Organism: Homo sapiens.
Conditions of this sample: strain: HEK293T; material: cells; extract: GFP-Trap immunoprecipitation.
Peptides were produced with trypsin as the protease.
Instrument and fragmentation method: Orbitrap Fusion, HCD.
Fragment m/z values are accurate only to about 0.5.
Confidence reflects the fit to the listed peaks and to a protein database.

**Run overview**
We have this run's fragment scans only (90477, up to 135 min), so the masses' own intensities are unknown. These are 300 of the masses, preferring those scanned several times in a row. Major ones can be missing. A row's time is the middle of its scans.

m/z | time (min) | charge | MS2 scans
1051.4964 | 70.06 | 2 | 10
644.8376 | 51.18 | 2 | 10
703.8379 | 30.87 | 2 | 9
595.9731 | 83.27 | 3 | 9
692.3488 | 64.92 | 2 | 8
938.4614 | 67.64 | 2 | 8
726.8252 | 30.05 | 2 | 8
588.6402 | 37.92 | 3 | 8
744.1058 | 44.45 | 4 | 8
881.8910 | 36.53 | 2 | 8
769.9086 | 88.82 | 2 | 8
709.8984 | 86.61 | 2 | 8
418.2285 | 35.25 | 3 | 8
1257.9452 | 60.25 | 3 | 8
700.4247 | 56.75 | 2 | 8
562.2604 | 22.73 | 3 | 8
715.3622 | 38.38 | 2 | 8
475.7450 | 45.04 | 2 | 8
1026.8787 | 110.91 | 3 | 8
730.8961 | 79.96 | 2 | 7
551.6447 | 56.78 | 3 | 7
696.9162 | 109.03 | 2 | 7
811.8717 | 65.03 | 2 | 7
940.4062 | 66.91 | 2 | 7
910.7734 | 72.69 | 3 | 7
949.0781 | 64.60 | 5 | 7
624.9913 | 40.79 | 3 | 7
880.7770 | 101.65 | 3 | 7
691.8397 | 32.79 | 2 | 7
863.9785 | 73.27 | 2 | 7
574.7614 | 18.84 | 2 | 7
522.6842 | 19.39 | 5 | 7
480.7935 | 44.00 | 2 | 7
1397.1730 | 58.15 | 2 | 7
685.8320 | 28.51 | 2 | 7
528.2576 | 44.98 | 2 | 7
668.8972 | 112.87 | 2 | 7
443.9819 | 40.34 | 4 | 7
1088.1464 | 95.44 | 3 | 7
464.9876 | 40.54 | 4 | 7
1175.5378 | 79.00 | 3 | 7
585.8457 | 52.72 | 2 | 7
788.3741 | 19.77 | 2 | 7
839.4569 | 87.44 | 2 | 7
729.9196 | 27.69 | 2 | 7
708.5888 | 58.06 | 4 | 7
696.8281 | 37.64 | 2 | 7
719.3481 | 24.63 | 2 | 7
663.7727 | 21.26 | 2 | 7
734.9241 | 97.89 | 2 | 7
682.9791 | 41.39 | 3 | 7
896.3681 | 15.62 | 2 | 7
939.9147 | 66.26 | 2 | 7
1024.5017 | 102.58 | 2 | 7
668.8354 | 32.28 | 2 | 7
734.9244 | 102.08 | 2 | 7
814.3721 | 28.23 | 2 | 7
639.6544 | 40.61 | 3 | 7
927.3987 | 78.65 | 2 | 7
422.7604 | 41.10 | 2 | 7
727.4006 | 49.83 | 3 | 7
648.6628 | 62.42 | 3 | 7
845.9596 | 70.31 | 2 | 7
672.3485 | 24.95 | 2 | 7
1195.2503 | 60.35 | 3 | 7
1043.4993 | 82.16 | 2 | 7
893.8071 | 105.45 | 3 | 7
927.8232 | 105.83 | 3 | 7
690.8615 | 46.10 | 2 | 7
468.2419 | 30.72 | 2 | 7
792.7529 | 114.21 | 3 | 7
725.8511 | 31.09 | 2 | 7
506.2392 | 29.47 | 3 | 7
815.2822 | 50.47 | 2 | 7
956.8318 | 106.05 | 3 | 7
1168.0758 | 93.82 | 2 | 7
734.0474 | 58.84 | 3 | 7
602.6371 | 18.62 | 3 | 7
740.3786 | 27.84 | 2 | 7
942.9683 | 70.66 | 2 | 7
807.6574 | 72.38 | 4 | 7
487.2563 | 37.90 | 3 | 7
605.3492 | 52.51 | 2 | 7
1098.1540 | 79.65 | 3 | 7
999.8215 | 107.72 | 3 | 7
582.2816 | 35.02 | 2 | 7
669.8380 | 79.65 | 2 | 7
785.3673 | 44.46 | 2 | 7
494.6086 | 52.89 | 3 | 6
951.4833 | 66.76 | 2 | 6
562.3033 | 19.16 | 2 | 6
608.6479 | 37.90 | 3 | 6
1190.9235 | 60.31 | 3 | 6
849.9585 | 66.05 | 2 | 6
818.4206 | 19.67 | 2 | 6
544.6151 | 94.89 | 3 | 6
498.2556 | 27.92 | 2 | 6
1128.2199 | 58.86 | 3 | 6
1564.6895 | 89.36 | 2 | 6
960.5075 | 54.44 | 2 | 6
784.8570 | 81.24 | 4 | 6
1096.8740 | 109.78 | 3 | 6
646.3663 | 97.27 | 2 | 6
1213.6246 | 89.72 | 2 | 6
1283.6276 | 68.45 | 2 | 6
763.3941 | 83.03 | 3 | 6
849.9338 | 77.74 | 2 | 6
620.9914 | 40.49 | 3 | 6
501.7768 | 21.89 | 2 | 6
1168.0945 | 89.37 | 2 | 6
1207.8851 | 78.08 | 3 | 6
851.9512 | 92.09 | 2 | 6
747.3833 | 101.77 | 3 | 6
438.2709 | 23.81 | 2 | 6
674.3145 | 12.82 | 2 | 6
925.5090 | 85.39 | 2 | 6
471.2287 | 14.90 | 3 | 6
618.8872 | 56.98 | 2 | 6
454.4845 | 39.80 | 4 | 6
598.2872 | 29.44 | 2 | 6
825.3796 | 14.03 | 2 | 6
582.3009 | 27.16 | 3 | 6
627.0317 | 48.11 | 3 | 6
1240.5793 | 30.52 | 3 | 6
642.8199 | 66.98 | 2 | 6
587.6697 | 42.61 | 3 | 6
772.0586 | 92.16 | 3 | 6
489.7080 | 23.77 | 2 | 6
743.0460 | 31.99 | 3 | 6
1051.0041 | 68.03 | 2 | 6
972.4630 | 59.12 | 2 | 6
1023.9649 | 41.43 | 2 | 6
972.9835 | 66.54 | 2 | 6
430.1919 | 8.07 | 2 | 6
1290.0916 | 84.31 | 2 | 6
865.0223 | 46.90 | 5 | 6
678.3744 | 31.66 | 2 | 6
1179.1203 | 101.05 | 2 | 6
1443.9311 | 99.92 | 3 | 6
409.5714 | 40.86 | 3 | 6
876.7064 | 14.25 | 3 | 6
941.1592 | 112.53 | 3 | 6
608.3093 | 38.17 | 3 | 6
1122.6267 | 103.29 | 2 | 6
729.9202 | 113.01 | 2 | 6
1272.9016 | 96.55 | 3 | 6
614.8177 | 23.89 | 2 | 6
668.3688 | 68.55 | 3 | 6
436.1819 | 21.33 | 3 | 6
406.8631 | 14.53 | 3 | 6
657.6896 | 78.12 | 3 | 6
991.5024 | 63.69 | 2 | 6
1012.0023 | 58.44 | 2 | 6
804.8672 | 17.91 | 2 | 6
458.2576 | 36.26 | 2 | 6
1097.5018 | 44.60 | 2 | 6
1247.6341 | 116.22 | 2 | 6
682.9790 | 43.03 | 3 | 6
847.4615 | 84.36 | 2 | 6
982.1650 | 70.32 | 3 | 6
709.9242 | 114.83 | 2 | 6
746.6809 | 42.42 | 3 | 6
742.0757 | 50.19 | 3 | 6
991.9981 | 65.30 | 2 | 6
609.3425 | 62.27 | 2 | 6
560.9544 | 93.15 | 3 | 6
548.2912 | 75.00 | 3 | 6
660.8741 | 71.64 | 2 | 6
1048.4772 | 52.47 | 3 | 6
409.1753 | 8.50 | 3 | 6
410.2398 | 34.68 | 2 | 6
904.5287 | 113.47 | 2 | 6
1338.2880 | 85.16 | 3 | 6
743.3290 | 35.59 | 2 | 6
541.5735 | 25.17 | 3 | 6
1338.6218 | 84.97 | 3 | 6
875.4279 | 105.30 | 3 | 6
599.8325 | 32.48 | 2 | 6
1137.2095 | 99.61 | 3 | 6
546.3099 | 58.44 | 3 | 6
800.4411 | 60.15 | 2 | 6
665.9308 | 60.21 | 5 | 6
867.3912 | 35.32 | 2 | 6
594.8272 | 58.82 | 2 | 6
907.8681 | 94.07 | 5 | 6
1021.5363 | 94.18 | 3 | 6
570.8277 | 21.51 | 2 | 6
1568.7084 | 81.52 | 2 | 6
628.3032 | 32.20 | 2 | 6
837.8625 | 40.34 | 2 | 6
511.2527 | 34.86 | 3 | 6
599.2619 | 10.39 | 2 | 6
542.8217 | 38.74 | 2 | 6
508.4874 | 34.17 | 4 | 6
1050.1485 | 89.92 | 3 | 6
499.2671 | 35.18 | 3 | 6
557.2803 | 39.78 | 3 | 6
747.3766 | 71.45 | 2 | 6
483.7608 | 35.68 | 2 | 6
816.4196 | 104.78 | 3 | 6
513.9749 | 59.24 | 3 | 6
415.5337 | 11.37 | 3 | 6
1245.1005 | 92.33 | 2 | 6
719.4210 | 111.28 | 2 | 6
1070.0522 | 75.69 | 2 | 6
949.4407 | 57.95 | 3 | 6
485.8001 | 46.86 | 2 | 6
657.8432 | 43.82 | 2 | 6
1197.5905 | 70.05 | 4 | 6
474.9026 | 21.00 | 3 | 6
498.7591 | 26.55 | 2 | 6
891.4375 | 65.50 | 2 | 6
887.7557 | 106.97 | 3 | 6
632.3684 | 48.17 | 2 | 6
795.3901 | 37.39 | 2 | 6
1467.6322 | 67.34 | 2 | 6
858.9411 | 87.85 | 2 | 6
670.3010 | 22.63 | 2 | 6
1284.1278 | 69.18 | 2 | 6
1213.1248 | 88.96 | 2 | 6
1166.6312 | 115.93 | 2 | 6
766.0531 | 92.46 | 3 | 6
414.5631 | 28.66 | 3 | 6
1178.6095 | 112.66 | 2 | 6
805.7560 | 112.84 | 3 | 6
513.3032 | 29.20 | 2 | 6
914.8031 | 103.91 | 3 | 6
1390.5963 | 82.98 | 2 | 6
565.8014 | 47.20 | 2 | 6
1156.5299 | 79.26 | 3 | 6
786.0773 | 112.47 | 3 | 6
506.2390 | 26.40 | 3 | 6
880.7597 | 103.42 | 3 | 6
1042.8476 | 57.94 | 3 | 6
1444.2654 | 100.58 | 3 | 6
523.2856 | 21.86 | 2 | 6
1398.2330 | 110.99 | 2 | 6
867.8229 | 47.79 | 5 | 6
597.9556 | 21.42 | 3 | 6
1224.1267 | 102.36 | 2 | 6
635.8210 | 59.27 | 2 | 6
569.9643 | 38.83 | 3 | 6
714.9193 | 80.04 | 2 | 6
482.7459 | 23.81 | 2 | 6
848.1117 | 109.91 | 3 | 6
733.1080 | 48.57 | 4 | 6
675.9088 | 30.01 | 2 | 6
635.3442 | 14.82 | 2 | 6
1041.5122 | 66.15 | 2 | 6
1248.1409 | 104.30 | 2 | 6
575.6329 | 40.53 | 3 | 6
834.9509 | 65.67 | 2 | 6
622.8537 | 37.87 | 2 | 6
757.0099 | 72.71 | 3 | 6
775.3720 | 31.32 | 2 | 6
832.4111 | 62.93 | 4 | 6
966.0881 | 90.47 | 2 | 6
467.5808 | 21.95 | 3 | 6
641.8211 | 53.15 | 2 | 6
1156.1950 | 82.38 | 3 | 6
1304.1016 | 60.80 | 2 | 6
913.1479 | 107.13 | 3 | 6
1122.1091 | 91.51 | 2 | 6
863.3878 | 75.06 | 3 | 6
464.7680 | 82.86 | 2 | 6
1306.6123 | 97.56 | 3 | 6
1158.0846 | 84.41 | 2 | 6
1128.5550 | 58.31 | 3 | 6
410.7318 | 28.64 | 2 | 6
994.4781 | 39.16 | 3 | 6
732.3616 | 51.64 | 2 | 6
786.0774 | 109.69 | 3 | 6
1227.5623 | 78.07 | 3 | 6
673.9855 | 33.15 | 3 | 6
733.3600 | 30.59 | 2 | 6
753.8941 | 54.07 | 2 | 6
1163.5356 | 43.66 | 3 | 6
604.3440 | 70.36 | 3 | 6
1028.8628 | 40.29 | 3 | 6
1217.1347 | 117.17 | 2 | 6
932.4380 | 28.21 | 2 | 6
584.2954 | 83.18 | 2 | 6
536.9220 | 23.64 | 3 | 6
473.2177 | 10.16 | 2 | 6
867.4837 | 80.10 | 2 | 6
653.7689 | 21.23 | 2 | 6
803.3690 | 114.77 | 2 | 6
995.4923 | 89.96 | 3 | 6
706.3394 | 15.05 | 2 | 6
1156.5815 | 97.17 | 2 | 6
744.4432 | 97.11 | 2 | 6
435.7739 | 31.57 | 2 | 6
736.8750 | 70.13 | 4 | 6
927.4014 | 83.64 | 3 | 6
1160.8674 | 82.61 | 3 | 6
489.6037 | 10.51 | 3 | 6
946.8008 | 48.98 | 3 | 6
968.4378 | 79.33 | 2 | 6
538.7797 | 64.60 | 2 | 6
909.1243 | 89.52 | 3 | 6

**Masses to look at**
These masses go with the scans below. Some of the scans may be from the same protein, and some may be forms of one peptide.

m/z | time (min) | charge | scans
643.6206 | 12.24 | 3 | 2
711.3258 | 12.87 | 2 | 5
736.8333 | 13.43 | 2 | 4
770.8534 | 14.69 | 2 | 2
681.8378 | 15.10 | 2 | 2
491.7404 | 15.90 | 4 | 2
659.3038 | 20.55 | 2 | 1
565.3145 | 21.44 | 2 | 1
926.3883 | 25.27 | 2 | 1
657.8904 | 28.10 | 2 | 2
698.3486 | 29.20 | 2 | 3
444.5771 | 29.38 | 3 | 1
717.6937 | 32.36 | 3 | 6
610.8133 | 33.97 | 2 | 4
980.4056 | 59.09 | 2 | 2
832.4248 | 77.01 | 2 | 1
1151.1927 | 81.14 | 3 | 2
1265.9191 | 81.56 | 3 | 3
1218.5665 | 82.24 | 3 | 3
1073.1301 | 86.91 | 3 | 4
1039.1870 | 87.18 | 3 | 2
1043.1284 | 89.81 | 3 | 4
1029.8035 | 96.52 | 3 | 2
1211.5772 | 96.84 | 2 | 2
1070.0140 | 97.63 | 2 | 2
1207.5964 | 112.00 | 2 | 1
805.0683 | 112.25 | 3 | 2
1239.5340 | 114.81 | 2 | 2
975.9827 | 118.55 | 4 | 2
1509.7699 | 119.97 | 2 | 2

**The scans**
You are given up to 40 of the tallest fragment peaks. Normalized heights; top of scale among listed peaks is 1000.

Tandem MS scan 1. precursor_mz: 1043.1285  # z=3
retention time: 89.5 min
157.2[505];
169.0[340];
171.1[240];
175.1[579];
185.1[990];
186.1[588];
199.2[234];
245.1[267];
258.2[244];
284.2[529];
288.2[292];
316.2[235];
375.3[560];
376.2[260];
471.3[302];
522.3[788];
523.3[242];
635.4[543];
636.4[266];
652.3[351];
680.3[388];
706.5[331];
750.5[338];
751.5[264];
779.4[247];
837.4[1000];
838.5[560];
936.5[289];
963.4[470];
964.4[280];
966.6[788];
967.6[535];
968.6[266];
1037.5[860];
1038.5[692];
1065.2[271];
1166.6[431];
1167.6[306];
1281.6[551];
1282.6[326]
Peak annotations: 157.2 a2 or y1-H2O | 175.1 y1 | 185.1 b2 | 199.2 b4++ | 284.2 b3 | 288.2 y2 | 375.3 y3 | 522.3 y4 | 523.3 y4 iso1 | 635.4 y5 | 636.4 y5 iso1 | 750.5 y6 | 837.4 y7 | 838.5 y7 iso1 | 963.4 b8 | 964.4 b8 iso1 | 966.6 y8 | 967.6 y8 iso1 | 1037.5 y9 | 1038.5 y9 iso1 | 1166.6 y10 | 1167.6 y10 iso1 | 1281.6 y11 | 1282.6 y11 iso1
Proposed peptides:
#1 ALVLDC[Trioxidation]HYPEDEVGQEDEAESDIFSIR (confidence 80%)

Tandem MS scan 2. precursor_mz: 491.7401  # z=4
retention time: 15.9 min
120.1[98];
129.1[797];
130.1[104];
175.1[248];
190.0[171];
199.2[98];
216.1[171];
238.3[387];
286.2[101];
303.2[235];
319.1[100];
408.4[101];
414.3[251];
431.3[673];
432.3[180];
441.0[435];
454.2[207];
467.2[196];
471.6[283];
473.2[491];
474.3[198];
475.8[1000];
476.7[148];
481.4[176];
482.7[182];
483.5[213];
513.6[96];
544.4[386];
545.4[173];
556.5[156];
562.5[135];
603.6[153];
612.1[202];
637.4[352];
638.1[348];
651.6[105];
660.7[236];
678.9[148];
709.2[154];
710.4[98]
Peak annotations: 175.1 y1 | 199.2 b2-NH3 | 216.1 b2 | 286.2 y2-NH3 | 303.2 y2 | 414.3 y3-NH3 | 431.3 y3 | 432.3 y3 iso1 | 544.4 y4 | 545.4 y4 iso1 | 637.4 b11++
Proposed peptides:
#1 SKEEQEKVEADM[Oxidation]IQQR (confidence 90%)

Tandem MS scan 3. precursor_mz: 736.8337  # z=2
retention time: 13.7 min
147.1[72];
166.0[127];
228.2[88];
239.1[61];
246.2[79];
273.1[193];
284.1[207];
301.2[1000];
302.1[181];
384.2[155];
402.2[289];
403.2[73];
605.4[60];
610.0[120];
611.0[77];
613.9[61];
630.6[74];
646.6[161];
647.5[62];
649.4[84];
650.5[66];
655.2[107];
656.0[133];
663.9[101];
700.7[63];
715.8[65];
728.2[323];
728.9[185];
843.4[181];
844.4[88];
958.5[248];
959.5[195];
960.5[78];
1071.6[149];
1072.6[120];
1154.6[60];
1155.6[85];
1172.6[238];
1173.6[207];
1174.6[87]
Peak annotations: 147.1 y1 | 228.2 y2-H2O | 246.2 y2 | 273.1 a2 | 284.1 b2-NH3 | 301.2 b2 | 384.2 b3-H2O | 402.2 b3 | 403.2 b3 iso1 | 649.4 y5 | 663.9 b11++ | 728.2 prec-H2O++ | 843.4 y7 | 844.4 y7 iso1 | 958.5 y8 | 1071.6 y9 | 1072.6 y9 iso1 | 1154.6 y10-H2O | 1155.6 y10-NH3 | 1172.6 y10 | 1173.6 y10 iso1
Proposed peptides:
#1 YHTIN[Deamidated]GHNC[Carbamidomethyl]EVK (confidence 98%)

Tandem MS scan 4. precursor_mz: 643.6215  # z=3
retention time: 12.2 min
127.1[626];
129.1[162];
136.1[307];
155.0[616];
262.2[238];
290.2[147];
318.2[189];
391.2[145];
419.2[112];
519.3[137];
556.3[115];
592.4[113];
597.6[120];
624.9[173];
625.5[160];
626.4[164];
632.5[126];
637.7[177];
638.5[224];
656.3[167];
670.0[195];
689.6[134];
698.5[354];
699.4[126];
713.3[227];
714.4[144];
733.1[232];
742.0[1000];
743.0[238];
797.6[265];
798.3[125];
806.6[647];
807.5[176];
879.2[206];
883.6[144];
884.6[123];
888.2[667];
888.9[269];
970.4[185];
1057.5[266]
Peak annotations: 127.1 a2 | 136.1 imm(Y) | 155.0 b2 | 262.2 y2 | 290.2 a3 | 318.2 b3 | 391.2 y3 | 419.2 a4 | 519.3 y4 | 592.4 y17+++ | 597.6 y11++ | 624.9 y18+++ | 626.4 y12++ | 656.3 y5 | 670.0 y13++ | 698.5 y14++ | 713.3 y6 | 742.0 y15++ | 806.6 y16++ | 888.2 y17++ | 970.4 y9 | 1057.5 y10
Proposed peptides:
#1 GPYESGSGHSSGLGHQESR (confidence 99%)

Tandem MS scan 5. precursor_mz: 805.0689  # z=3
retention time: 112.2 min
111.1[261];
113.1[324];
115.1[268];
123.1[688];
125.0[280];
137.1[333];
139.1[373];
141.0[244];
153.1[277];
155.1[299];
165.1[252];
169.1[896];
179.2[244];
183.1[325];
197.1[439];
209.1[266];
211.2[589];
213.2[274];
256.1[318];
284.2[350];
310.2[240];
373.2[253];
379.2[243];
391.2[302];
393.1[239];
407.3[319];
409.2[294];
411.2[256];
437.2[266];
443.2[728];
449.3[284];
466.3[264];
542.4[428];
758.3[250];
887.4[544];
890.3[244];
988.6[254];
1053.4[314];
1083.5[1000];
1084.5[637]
Peak annotations: 373.2 b4 | 379.2 y3 | 449.3 y4-NH3 | 466.3 y4 | 542.4 y9++ | 758.3 y6 | 887.4 y7 | 1083.5 y9 | 1084.5 y9 iso1
Proposed peptides:
#1 SGVEVLFNELEIPVEEYSFGR (confidence 90%)

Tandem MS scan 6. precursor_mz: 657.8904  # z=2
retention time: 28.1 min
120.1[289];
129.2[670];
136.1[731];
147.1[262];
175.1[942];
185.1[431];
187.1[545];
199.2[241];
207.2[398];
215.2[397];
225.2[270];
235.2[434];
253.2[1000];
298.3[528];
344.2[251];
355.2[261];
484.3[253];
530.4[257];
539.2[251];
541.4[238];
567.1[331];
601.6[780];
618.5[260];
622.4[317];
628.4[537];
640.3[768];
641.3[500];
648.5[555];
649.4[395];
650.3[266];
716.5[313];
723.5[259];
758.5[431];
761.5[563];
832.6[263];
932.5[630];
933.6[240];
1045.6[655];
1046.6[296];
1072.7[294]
Peak annotations: 175.1 y1 | 225.2 b2-NH3 | 618.5 y5 | 648.5 prec-H2O++
Proposed peptides:
#1 KLDIKVETVNR (confidence 60%)

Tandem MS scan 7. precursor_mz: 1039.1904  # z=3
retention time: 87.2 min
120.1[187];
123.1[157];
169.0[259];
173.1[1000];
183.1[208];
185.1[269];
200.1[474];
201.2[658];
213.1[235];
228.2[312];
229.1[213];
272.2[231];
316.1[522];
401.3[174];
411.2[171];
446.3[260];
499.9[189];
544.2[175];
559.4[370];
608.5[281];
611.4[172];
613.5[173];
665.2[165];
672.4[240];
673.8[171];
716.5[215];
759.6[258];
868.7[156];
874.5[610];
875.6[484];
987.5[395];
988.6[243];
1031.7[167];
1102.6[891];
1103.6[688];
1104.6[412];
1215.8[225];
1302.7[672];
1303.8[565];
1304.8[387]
Peak annotations: 120.1 b2++ | 228.2 y2-H2O | 411.2 a4 | 446.3 y4 | 559.4 y5 | 608.5 y11++ | 672.4 y6 | 874.5 y8 | 987.5 y9 | 1102.6 y10 | 1103.6 y10 iso1 | 1215.8 y11
Proposed peptides:
#1 THISDTSVVLSM[Oxidation]DNNRNLDLDSIIAEVK (confidence 90%)

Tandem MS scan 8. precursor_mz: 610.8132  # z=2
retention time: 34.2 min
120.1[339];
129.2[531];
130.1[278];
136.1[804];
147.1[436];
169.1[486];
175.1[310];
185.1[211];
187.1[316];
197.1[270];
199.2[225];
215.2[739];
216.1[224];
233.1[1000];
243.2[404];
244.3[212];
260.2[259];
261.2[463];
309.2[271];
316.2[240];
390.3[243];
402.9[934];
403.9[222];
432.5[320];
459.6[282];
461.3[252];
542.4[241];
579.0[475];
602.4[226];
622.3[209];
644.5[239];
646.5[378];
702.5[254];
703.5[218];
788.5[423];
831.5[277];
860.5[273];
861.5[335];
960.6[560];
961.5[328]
Peak annotations: 120.1 a1 | 129.2 y1-H2O | 147.1 y1 | 233.1 a2 | 243.2 b2-H2O | 260.2 y2 | 261.2 b2 | 390.3 b3 | 702.5 y6 | 831.5 y7 | 960.6 y8
Proposed peptides:
#1 M[Oxidation]LEENTNILK (confidence 85%)

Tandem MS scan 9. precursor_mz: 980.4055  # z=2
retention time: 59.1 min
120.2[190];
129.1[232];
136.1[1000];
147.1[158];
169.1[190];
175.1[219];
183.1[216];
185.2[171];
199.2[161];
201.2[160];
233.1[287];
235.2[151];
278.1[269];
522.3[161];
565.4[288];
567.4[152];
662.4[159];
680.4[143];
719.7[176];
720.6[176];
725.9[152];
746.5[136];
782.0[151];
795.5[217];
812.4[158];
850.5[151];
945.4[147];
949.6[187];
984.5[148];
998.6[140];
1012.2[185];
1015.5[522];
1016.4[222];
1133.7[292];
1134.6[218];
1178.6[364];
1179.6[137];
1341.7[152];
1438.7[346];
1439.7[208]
Peak annotations: 136.1 imm(Y) | 175.1 y1 | 278.1 b3 | 522.3 b5 | 565.4 y5 | 662.4 y6-H2O or y11-H2O++ | 680.4 y6 | 795.5 y7 | 945.4 b8 | 984.5 b9-H2O | 1015.5 y9 | 1016.4 y9 iso1 | 1178.6 y10 | 1179.6 y10 iso1 | 1341.7 y11 | 1438.7 y12 | 1439.7 y12 iso1
Proposed peptides:
#1 GGYEDPYYGYDDGYAVR (confidence 99%)

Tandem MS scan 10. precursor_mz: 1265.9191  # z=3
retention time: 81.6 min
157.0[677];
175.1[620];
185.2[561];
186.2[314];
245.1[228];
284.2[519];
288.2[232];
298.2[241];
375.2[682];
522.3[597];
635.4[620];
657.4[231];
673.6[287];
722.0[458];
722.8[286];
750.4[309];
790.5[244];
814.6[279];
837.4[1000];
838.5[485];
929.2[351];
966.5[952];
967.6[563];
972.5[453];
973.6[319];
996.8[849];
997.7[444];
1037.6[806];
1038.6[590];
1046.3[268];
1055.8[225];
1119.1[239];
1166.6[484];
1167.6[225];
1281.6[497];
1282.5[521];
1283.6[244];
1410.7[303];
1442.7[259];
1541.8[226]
Peak annotations: 157.0 y1-H2O | 175.1 y1 | 288.2 y2 | 375.2 y3 | 522.3 y4 | 635.4 y5 | 750.4 y6 | 837.4 y7 | 838.5 y7 iso1 | 966.5 y8 | 967.6 y8 iso1 | 1037.6 y9 | 1038.6 y9 iso1 | 1046.3 y27+++ | 1166.6 y10 | 1167.6 y10 iso1 | 1281.6 y11 | 1410.7 y12
Proposed peptides:
#1 NDDGKKALVLDC[Carbamidomethyl]HYPEDEVGQEDEAESDIFSIR as its M+2 isotope (confidence 75%)
#2 N[Deamidated]DDGKKALVLDC[Carbamidomethyl]HYPEDEVGQEDEAESDIFSIR as its M+1 isotope (confidence 15%)

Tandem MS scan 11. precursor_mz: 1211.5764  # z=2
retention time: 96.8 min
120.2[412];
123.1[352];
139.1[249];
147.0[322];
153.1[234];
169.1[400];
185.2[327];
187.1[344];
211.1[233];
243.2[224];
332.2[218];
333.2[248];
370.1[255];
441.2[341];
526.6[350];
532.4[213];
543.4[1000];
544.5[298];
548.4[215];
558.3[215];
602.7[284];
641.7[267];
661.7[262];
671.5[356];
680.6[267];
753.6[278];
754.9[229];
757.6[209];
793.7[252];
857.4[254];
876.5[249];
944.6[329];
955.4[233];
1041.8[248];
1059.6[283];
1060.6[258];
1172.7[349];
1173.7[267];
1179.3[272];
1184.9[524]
Peak annotations: 120.2 imm(F) | 185.2 b2 | 332.2 b3 | 333.2 y3 | 532.4 b5 | 543.4 y5 | 544.5 y5 iso1 | 671.5 y6 | 944.6 y9 | 1059.6 y10 | 1172.7 y11 | 1173.7 y11 iso1
Proposed peptides:
#1 LAFAEEVM[Oxidation]DDILDSADQPLTGR (confidence 99%)

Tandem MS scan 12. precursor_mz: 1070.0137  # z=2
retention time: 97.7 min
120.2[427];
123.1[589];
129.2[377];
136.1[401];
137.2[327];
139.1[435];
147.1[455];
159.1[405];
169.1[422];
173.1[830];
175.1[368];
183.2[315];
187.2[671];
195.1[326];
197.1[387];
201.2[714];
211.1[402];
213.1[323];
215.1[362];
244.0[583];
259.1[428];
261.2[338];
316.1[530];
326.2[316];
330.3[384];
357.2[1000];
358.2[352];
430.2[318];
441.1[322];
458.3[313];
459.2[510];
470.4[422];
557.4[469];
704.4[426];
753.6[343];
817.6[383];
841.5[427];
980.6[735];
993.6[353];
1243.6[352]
Peak annotations: 136.1 imm(Y) | 159.1 a2 | 169.1 b2-H2O | 175.1 y1 | 187.2 b2 | 244.0 b3 | 357.2 b4 | 358.2 b4 iso1 | 458.3 b5 | 841.5 y15++ | 993.6 y9 | 1243.6 y11
Proposed peptides:
#1 DAGLTPDLLSYAAALQC[Carbamidomethyl]M[Oxidation]GR (confidence 90%)

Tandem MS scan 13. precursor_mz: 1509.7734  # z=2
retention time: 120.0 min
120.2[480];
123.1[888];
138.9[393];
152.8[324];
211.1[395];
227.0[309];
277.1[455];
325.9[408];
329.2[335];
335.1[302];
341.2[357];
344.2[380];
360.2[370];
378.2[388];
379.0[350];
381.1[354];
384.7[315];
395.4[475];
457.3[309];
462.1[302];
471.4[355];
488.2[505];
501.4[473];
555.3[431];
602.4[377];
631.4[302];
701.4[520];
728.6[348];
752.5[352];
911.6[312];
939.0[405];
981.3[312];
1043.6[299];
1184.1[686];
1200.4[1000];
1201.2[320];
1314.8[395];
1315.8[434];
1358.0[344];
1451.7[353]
Peak annotations: 277.1 b2 | 360.2 b3-H2O | 378.2 b3 | 501.4 y4 | 602.4 b5-H2O | 701.4 y6 | 1043.6 y9 | 1200.4 y22++ | 1314.8 y12
Proposed peptides:
#1 FETLEPEM[Oxidation]NTLAAQITAVNDIAEQLLK (confidence 90%)

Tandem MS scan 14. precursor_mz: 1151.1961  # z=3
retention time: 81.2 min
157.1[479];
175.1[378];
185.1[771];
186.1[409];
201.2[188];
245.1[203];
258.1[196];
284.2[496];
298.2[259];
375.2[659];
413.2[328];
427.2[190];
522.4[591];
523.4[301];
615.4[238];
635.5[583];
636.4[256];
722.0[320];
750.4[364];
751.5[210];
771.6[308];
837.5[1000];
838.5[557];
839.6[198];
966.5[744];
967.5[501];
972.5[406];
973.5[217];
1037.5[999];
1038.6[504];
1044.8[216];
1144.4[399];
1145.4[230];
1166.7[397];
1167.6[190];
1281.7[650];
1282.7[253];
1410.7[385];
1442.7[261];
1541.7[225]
Peak annotations: 157.1 a2 | 185.1 b2 | 284.2 b3 | 722.0 b12++ | 771.6 b13++ | 837.5 y7 | 838.5 y7 iso1 | 972.5 b8 | 973.5 b8 iso1 | 1281.7 y11 | 1282.7 y11 iso1 | 1442.7 b12 | 1541.7 b13
Proposed peptides:
#1 ALVLDC[Carbamidomethyl]HYPEDEVGQEDEAESDIFSIREVS (confidence 60%)

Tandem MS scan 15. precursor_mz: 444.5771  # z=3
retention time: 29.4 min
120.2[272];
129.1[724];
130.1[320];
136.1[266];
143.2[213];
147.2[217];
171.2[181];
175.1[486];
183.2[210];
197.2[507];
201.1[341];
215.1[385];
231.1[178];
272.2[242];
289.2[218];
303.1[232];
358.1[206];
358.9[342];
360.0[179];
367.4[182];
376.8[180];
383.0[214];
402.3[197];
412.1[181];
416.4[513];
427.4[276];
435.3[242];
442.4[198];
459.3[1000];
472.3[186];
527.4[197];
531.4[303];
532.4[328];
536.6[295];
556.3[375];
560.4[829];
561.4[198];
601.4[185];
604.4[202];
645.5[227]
Peak annotations: 175.1 y1 | 215.1 a2 | 303.1 y2 | 367.4 y6++ | 416.4 y3 | 604.4 y5
Proposed peptides:
#1 ELQEVESTLKR (confidence 98%)

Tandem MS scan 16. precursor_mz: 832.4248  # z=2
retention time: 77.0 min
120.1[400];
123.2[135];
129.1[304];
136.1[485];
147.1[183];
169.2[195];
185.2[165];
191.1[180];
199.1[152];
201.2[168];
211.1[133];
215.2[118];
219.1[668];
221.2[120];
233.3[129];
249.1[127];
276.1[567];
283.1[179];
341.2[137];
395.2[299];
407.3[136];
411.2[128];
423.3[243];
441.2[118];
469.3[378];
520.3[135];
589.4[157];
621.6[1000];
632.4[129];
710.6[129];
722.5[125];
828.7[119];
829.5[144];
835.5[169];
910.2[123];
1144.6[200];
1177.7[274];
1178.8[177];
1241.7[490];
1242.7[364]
Peak annotations: 129.1 y1-H2O | 147.1 y1 | 191.1 a2 | 201.2 b2-H2O | 219.1 b2 | 276.1 b3 | 395.2 a4 | 407.3 y3 | 423.3 b4 | 520.3 y4 or b5 | 621.6 y11++ | 829.5 b8 | 835.5 y7 | 1144.6 b11 or y10 | 1241.7 y11 | 1242.7 y11 iso1
Proposed peptides:
#1 M[Oxidation]AGFPPLVAEDIM[Oxidation]LK (confidence 99%)

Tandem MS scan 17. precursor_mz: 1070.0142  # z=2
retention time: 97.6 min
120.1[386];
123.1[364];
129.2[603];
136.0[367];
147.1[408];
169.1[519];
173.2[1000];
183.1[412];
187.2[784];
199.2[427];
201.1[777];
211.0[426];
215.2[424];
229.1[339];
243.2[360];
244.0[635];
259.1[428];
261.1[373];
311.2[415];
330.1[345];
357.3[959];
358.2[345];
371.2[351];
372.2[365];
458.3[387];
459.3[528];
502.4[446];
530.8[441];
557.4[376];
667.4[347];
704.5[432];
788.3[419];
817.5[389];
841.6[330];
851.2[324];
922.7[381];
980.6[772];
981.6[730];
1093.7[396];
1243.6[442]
Same precursor as scan 12 and at about the same time. Recurring here: that scan's b2, b3, b4, b5, y11 and y15++.
Peak annotations: 136.0 imm(Y) | 169.1 b2-H2O | 187.2 b2 | 244.0 b3 | 357.3 b4 | 458.3 b5 | 667.4 y5 | 841.6 y15++ | 851.2 y7 | 922.7 y8 | 1243.6 y11
Proposed peptides:
#1 DAGLTPDLLSYAAALQC[Carbamidomethyl]M[Oxidation]GR (confidence 90%)

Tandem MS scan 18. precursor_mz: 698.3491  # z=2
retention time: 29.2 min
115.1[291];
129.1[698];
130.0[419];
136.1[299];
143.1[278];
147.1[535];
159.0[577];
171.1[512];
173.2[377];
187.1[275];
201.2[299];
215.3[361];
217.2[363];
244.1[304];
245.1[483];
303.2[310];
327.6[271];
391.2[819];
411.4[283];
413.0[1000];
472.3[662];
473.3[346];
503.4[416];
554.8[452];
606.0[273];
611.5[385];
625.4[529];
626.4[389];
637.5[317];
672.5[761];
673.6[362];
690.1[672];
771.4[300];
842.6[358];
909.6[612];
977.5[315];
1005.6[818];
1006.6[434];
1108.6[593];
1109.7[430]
Peak annotations: 129.1 y1-H2O | 147.1 y1 | 391.2 y3 | 503.4 b9++ | 554.8 y10++ | 625.4 y5 | 771.4 b7 | 909.6 y8 | 1005.6 b9 | 1006.6 b9 iso1 | 1108.6 y10 | 1109.7 y10 iso1
Proposed peptides:
#1 WTAQGARPHPFQ (confidence 80%)

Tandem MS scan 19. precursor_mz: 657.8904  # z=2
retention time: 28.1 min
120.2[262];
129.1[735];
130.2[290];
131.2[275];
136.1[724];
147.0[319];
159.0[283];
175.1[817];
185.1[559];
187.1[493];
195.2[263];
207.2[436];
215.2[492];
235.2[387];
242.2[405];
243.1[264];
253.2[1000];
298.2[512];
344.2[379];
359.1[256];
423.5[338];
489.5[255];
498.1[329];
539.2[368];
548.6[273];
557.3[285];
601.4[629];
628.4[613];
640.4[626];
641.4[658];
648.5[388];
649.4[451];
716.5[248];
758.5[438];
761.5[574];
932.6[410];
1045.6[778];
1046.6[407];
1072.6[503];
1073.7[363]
Peak annotations: 175.1 y1 | 242.2 b2 | 359.1 y6++ | 423.5 y7++ | 489.5 y4
Proposed peptides:
#1 KLDIKVETVNR (confidence 99%)

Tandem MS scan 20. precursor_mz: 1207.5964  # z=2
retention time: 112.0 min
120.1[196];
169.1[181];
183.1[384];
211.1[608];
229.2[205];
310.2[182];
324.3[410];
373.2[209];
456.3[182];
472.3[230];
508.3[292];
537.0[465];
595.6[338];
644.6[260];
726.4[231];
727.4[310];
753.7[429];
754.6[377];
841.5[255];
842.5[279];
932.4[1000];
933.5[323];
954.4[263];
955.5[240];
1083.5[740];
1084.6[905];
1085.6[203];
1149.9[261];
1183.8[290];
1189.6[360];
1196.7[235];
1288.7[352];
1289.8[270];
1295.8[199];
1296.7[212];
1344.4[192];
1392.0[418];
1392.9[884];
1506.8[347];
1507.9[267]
Peak annotations: 120.1 imm(F) | 373.2 b4 | 472.3 b5 | 841.5 y14++ | 1083.5 y9 | 1196.7 y10
Proposed peptides:
#1 SGVEVLFNELEIPVEEYSFGR as its M+1 isotope (confidence 30%)
#2 SGVEVLFN[Deamidated]ELEIPVEEYSFGR (confidence 10%)

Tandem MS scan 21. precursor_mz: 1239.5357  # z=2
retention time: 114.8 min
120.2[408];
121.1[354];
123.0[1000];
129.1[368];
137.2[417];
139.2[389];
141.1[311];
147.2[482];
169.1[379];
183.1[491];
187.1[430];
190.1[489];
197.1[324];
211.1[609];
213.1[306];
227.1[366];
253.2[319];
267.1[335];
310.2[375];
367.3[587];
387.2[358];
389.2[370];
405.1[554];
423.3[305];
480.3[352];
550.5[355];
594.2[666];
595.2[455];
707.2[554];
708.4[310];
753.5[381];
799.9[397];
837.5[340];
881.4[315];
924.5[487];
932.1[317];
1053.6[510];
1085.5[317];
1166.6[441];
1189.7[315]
Peak annotations: 129.1 y1-H2O | 147.2 y1 | 190.1 b1 | 310.2 y2 | 367.3 y3 | 480.3 y4 | 594.2 b4 | 707.2 b5 | 837.5 y7 | 924.5 y8 | 1053.6 y9 | 1166.6 y10
Proposed peptides:
#1 [Acetyl]-M[Oxidation]EC[Carbamidomethyl]DLM[Oxidation]ETDILESLEDLGYK (confidence 99%)

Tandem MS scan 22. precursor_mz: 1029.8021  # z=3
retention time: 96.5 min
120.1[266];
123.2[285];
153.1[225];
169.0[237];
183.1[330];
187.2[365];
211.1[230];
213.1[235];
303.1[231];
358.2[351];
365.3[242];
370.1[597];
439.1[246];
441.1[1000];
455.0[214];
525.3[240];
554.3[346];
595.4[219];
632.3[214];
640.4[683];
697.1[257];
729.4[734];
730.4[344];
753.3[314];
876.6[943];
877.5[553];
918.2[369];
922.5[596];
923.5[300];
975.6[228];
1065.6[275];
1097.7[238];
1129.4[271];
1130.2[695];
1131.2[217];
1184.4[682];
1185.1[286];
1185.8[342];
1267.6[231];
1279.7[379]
Peak annotations: none
Proposed peptides: unidentified

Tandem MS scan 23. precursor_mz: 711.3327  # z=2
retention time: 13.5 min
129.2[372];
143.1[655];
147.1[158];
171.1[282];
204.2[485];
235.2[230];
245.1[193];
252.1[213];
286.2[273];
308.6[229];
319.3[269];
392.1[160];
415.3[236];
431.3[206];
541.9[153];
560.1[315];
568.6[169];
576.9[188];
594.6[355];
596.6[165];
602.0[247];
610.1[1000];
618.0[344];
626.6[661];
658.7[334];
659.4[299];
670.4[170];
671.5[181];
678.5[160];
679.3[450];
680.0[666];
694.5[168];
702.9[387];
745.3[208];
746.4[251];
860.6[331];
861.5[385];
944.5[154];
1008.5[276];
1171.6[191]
Peak annotations: 129.2 y1-H2O | 143.1 a2 | 147.1 y1 | 171.1 b2 | 204.2 y2 | 286.2 b3 | 415.3 b4 | 431.3 y4 | 610.1 b11++ | 626.6 y11++ | 670.4 y6-H2O | 671.5 y6-NH3 | 860.6 y8
Proposed peptides:
#1 AVDEM[Oxidation]N[Deamidated]GKELNGK (confidence 55%)
#2 AVDEM[Oxidation]NGKELN[Deamidated]GK (confidence 40%)

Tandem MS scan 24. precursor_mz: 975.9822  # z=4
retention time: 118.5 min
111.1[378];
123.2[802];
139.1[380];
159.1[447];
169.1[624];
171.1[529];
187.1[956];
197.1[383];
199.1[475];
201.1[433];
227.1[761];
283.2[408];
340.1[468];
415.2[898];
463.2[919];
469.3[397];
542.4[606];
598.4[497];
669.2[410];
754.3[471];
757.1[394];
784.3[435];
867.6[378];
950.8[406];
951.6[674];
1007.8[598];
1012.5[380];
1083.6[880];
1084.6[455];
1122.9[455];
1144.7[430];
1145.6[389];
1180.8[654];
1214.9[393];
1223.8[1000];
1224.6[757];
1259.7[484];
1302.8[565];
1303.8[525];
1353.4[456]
Peak annotations: 159.1 a2 | 169.1 b2-H2O | 187.1 b2 | 415.2 b4 | 463.2 y4 | 754.3 b7 | 757.1 y14++ | 1007.8 y18++ | 1012.5 b9 | 1083.6 b10 | 1084.6 b10 iso1 | 1122.9 y20++ | 1144.7 y10 | 1145.6 y10 iso1 | 1223.8 y22++ | 1302.8 y24++ | 1353.4 y25++
Proposed peptides:
#1 VSLDPELEEALTSASDTELC[Carbamidomethyl]DLAAILGM[Oxidation]HNLITNTK (confidence 90%)

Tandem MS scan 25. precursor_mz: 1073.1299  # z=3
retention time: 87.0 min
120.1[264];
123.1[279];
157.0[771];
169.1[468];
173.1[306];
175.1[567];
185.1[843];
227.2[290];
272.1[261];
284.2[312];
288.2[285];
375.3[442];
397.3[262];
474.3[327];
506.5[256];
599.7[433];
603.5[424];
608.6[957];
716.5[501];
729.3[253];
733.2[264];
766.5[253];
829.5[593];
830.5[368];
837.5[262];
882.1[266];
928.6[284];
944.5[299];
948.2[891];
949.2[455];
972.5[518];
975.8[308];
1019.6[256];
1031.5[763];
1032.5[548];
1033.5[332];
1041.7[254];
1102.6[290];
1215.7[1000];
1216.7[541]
Peak annotations: 120.1 imm(F) | 175.1 y1 | 288.2 y2 | 375.3 y3 | 474.3 y4 | 603.5 y5 | 729.3 b18+++ | 829.5 b20+++ | 928.6 y15++ | 948.2 b23+++ | 1031.5 y8 | 1032.5 y8 iso1
Proposed peptides:
#1 HMMDTRDC[Carbamidomethyl]QVSFTFGPC[Carbamidomethyl]DYHQEVSLR as its M+1 isotope (confidence 85%)

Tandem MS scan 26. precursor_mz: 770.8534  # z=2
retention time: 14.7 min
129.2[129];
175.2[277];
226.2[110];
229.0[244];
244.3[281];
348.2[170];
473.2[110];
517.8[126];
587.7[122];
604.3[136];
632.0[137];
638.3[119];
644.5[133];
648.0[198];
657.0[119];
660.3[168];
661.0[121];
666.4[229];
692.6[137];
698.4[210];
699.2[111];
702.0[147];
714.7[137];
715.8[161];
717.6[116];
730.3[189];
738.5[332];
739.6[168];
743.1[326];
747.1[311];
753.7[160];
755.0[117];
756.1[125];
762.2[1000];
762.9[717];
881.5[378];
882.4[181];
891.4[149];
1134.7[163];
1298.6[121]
Peak annotations: 175.2 y1 | 229.0 b3 | 244.3 y2-H2O | 348.2 a4 | 473.2 b6-NH3 or y6-NH3 | 604.3 y8 | 648.0 y15-H2O++ | 657.0 y15++ | 660.3 b7 | 762.2 prec-H2O++ | 881.5 y11 | 882.4 y11 iso1
Proposed peptides:
#1 GGNFGGR[Methyl]GGYGGGGGGSR (confidence 35%)

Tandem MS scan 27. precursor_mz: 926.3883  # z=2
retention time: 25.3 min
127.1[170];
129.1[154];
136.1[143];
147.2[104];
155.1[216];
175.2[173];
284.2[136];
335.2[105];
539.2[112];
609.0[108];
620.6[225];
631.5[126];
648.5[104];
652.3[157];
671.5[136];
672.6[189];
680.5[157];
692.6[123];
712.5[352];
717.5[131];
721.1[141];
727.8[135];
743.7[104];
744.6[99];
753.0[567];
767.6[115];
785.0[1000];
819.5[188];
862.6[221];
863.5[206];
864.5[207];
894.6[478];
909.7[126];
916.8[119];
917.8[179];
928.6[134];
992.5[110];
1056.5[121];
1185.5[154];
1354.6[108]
Peak annotations: 127.1 a2 | 155.1 b2 | 175.2 y1 | 284.2 b3 | 335.2 y2 | 539.2 b6 | 652.3 y5 | 785.0 y13++ | 928.6 y7 | 1056.5 y8 | 1185.5 y9
Proposed peptides:
#1 GPEPSAQEQM[Oxidation]EGM[Oxidation]LC[Carbamidomethyl]R (confidence 99%)

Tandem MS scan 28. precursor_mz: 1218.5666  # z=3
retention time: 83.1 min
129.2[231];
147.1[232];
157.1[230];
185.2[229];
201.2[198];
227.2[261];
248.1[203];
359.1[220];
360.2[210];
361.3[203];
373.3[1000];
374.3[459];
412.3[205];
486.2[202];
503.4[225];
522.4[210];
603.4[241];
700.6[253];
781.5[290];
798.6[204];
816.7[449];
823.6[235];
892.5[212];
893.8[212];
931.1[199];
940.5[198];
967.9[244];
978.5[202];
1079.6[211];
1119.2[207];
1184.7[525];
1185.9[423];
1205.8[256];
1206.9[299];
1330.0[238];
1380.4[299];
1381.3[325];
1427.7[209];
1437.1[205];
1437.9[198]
Peak annotations: 129.2 y1-H2O | 147.1 y1 | 248.1 b2 | 359.1 b3-H2O | 373.3 y3 | 486.2 y4 | 503.4 b5-H2O | 781.5 b7 | 816.7 y14++ | 931.1 y16++ | 1079.6 y19++ | 1330.0 y23++ | 1437.1 y25++
Proposed peptides:
#1 C[Carbamidomethyl]SEGSFLLTTFPRPVTVEPM[Oxidation]DQ[Deamidated]LDDEEGLPEK (confidence 70%)

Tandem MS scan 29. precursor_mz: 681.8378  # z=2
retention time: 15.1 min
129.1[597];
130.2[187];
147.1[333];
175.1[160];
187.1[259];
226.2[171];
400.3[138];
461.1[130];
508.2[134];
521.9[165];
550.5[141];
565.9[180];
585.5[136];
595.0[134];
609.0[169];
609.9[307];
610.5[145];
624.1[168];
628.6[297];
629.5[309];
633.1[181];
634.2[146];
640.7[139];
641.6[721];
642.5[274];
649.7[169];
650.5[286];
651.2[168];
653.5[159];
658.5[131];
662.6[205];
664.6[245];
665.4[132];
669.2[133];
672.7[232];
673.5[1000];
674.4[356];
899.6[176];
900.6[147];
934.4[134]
Peak annotations: 129.1 y1-H2O | 147.1 y1 | 400.3 a4 | 609.0 b11++ or y11-H2O++ | 672.7 prec-H2O++ | 899.6 b8
Proposed peptides:
#1 QGNKNDLEM[Oxidation]GIK (confidence 50%)

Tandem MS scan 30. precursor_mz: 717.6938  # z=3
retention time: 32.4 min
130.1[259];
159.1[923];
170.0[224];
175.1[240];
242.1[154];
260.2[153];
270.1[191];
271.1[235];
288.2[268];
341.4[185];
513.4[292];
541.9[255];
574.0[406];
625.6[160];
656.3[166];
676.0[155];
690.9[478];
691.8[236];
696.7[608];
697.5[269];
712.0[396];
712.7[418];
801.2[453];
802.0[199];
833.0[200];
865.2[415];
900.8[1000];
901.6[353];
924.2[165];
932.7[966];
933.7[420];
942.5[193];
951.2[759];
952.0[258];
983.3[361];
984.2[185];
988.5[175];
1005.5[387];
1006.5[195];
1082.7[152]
Peak annotations: 159.1 imm(W) | 175.1 y1 | 260.2 a2 | 271.1 y2-NH3 or b2-NH3 | 288.2 y2 or b2 | 513.4 y5 | 574.0 y10++ | 625.6 b11++ | 690.9 y12++ | 712.0 prec-H2O+++ | 833.0 y15++ | 932.7 y17++ or b17++ | 983.3 y18++ | 1005.5 b9 | 1006.5 b9 iso1
Proposed peptides:
#1 WTAQGARPHPFQNM[Oxidation]PGAIR (confidence 99%)

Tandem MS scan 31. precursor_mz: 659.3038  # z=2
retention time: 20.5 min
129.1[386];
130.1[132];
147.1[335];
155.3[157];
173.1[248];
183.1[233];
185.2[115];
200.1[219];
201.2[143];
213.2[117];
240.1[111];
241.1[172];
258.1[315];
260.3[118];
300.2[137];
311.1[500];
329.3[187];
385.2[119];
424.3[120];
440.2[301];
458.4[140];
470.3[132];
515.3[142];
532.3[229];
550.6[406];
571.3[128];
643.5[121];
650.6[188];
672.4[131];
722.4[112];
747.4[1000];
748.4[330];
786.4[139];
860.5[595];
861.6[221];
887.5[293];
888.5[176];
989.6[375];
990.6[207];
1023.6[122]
Peak annotations: 129.1 y1-H2O | 147.1 y1 | 213.2 b2-H2O | 300.2 b3-H2O | 424.3 y4 | 532.3 b5 | 571.3 y5 | 650.6 prec-H2O++ | 672.4 y6 | 747.4 b7 | 748.4 b7 iso1 | 786.4 y7 | 887.5 y8 | 888.5 y8 iso1
Proposed peptides:
#1 ETSLTNTM[Oxidation]GGYK (confidence 99%)

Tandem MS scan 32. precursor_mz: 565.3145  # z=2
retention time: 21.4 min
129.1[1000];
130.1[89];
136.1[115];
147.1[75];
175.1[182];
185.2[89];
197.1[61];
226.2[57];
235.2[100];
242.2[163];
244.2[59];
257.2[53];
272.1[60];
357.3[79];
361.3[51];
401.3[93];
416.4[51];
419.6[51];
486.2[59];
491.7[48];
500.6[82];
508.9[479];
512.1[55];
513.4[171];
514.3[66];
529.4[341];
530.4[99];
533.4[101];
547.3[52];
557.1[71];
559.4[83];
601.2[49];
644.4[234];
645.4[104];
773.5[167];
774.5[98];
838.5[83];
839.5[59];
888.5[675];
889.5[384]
Peak annotations: 175.1 y1 | 226.2 b2-NH3 | 357.3 b3 | 416.4 y3 | 486.2 b4 | 529.4 y4 | 530.4 y4 iso1 | 601.2 b5 | 644.4 y5 | 645.4 y5 iso1 | 773.5 y6 | 774.5 y6 iso1
Proposed peptides:
#1 ELNEDLKLR (confidence 99%)

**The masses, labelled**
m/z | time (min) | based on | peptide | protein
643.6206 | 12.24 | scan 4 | GPYESGSGHSSGLGHQESR | HRNR, a contaminant
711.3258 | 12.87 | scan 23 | AVDEM[Oxidation]N[Deamidated]GKELNGK (site uncertain) | PABPC1 (or a close relative)
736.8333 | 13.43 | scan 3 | YHTIN[Deamidated]GHNC[Carbamidomethyl]EVK | HNRNPA3
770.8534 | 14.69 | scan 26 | GGNFGGR[Methyl]GGYGGGGGGSR (only a guess) | HNRNPA3, if the peptide is right
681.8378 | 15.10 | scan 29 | QGNKNDLEM[Oxidation]GIK (only a guess) | TOE1, if the peptide is right
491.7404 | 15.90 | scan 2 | SKEEQEKVEADM[Oxidation]IQQR | MRPS5
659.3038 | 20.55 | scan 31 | ETSLTNTM[Oxidation]GGYK | DAPK1
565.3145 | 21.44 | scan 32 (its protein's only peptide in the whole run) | ELNEDLKLR | CCDC196 (rests on one peptide)
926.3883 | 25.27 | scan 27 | GPEPSAQEQM[Oxidation]EGM[Oxidation]LC[Carbamidomethyl]R | SPTBN2
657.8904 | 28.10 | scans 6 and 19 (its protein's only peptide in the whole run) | KLDIKVETVNR | KIRREL1 (rests on one peptide)
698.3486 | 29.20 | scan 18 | WTAQGARPHPFQ (uncertain) | PABPC1 (or a close relative), if the peptide is right
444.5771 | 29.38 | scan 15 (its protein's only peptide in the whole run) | ELQEVESTLKR | NGRN (rests on one peptide)
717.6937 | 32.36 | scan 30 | WTAQGARPHPFQNM[Oxidation]PGAIR | PABPC1
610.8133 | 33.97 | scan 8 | M[Oxidation]LEENTNILK | TMOD3
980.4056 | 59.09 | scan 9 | GGYEDPYYGYDDGYAVR | HNRNPR
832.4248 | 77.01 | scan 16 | M[Oxidation]AGFPPLVAEDIM[Oxidation]LK | NOA1
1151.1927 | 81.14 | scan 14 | ALVLDC[Carbamidomethyl]HYPEDEVGQEDEAESDIFSIREVS (uncertain) | C1QBP, if the peptide is right
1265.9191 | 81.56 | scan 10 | NDDGKKALVLDC[Carbamidomethyl]HYPEDEVGQEDEAESDIFSIR as its M+2 isotope (uncertain) | C1QBP
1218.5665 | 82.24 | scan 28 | C[Carbamidomethyl]SEGSFLLTTFPRPVTVEPM[Oxidation]DQ[Deamidated]LDDEEGLPEK (uncertain) | NONO, if the peptide is right
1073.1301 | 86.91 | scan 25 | HMMDTRDC[Carbamidomethyl]QVSFTFGPC[Carbamidomethyl]DYHQEVSLR as its M+1 isotope | -
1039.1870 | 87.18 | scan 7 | THISDTSVVLSM[Oxidation]DNNRNLDLDSIIAEVK | KRT6C (or a close relative), a contaminant
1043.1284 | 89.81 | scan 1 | ALVLDC[Trioxidation]HYPEDEVGQEDEAESDIFSIR (uncertain) | C1QBP, if the peptide is right
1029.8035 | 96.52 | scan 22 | not assigned | -
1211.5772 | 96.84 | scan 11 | LAFAEEVM[Oxidation]DDILDSADQPLTGR | POLRMT
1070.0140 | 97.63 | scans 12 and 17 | DAGLTPDLLSYAAALQC[Carbamidomethyl]M[Oxidation]GR | POLRMT
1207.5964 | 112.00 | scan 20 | SGVEVLFNELEIPVEEYSFGR as its M+1 isotope (only a guess) | MYO1B, if the peptide is right
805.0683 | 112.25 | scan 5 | SGVEVLFNELEIPVEEYSFGR | MYO1B
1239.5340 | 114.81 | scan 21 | [Acetyl]-M[Oxidation]EC[Carbamidomethyl]DLM[Oxidation]ETDILESLEDLGYK | FAM98A
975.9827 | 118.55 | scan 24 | VSLDPELEEALTSASDTELC[Carbamidomethyl]DLAAILGM[Oxidation]HNLITNTK | TMOD3
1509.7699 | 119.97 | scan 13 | FETLEPEM[Oxidation]NTLAAQITAVNDIAEQLLK | SPTBN2

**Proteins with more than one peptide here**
- Scans 8 and 24: 2 peptides of Tropomodulin-3 (TMOD3, Q9NYL9). These scans cover residues 113-148 and 308-317 of its 352 residues.
- Scans 11, 12 and 17: 2 peptides of DNA-directed RNA polymerase, mitochondrial (POLRMT, O00411). These scans cover residues 289-308 and 861-882 of its 1230 residues.
- Scans 13 and 27: 2 peptides of Spectrin beta chain, non-erythrocytic 2 (SPTBN2, O15020). These scans cover residues 894-920 and 2212-2227 of its 2390 residues.
- Scans 23 and 30: 2 peptides of Polyadenylate-binding protein 1 (PABPC1, P11940). These scans cover residues 247-259 and 437-455 of its 636 residues. 1 of the peptides could also come from a close relative. Scan 18 may belong here too.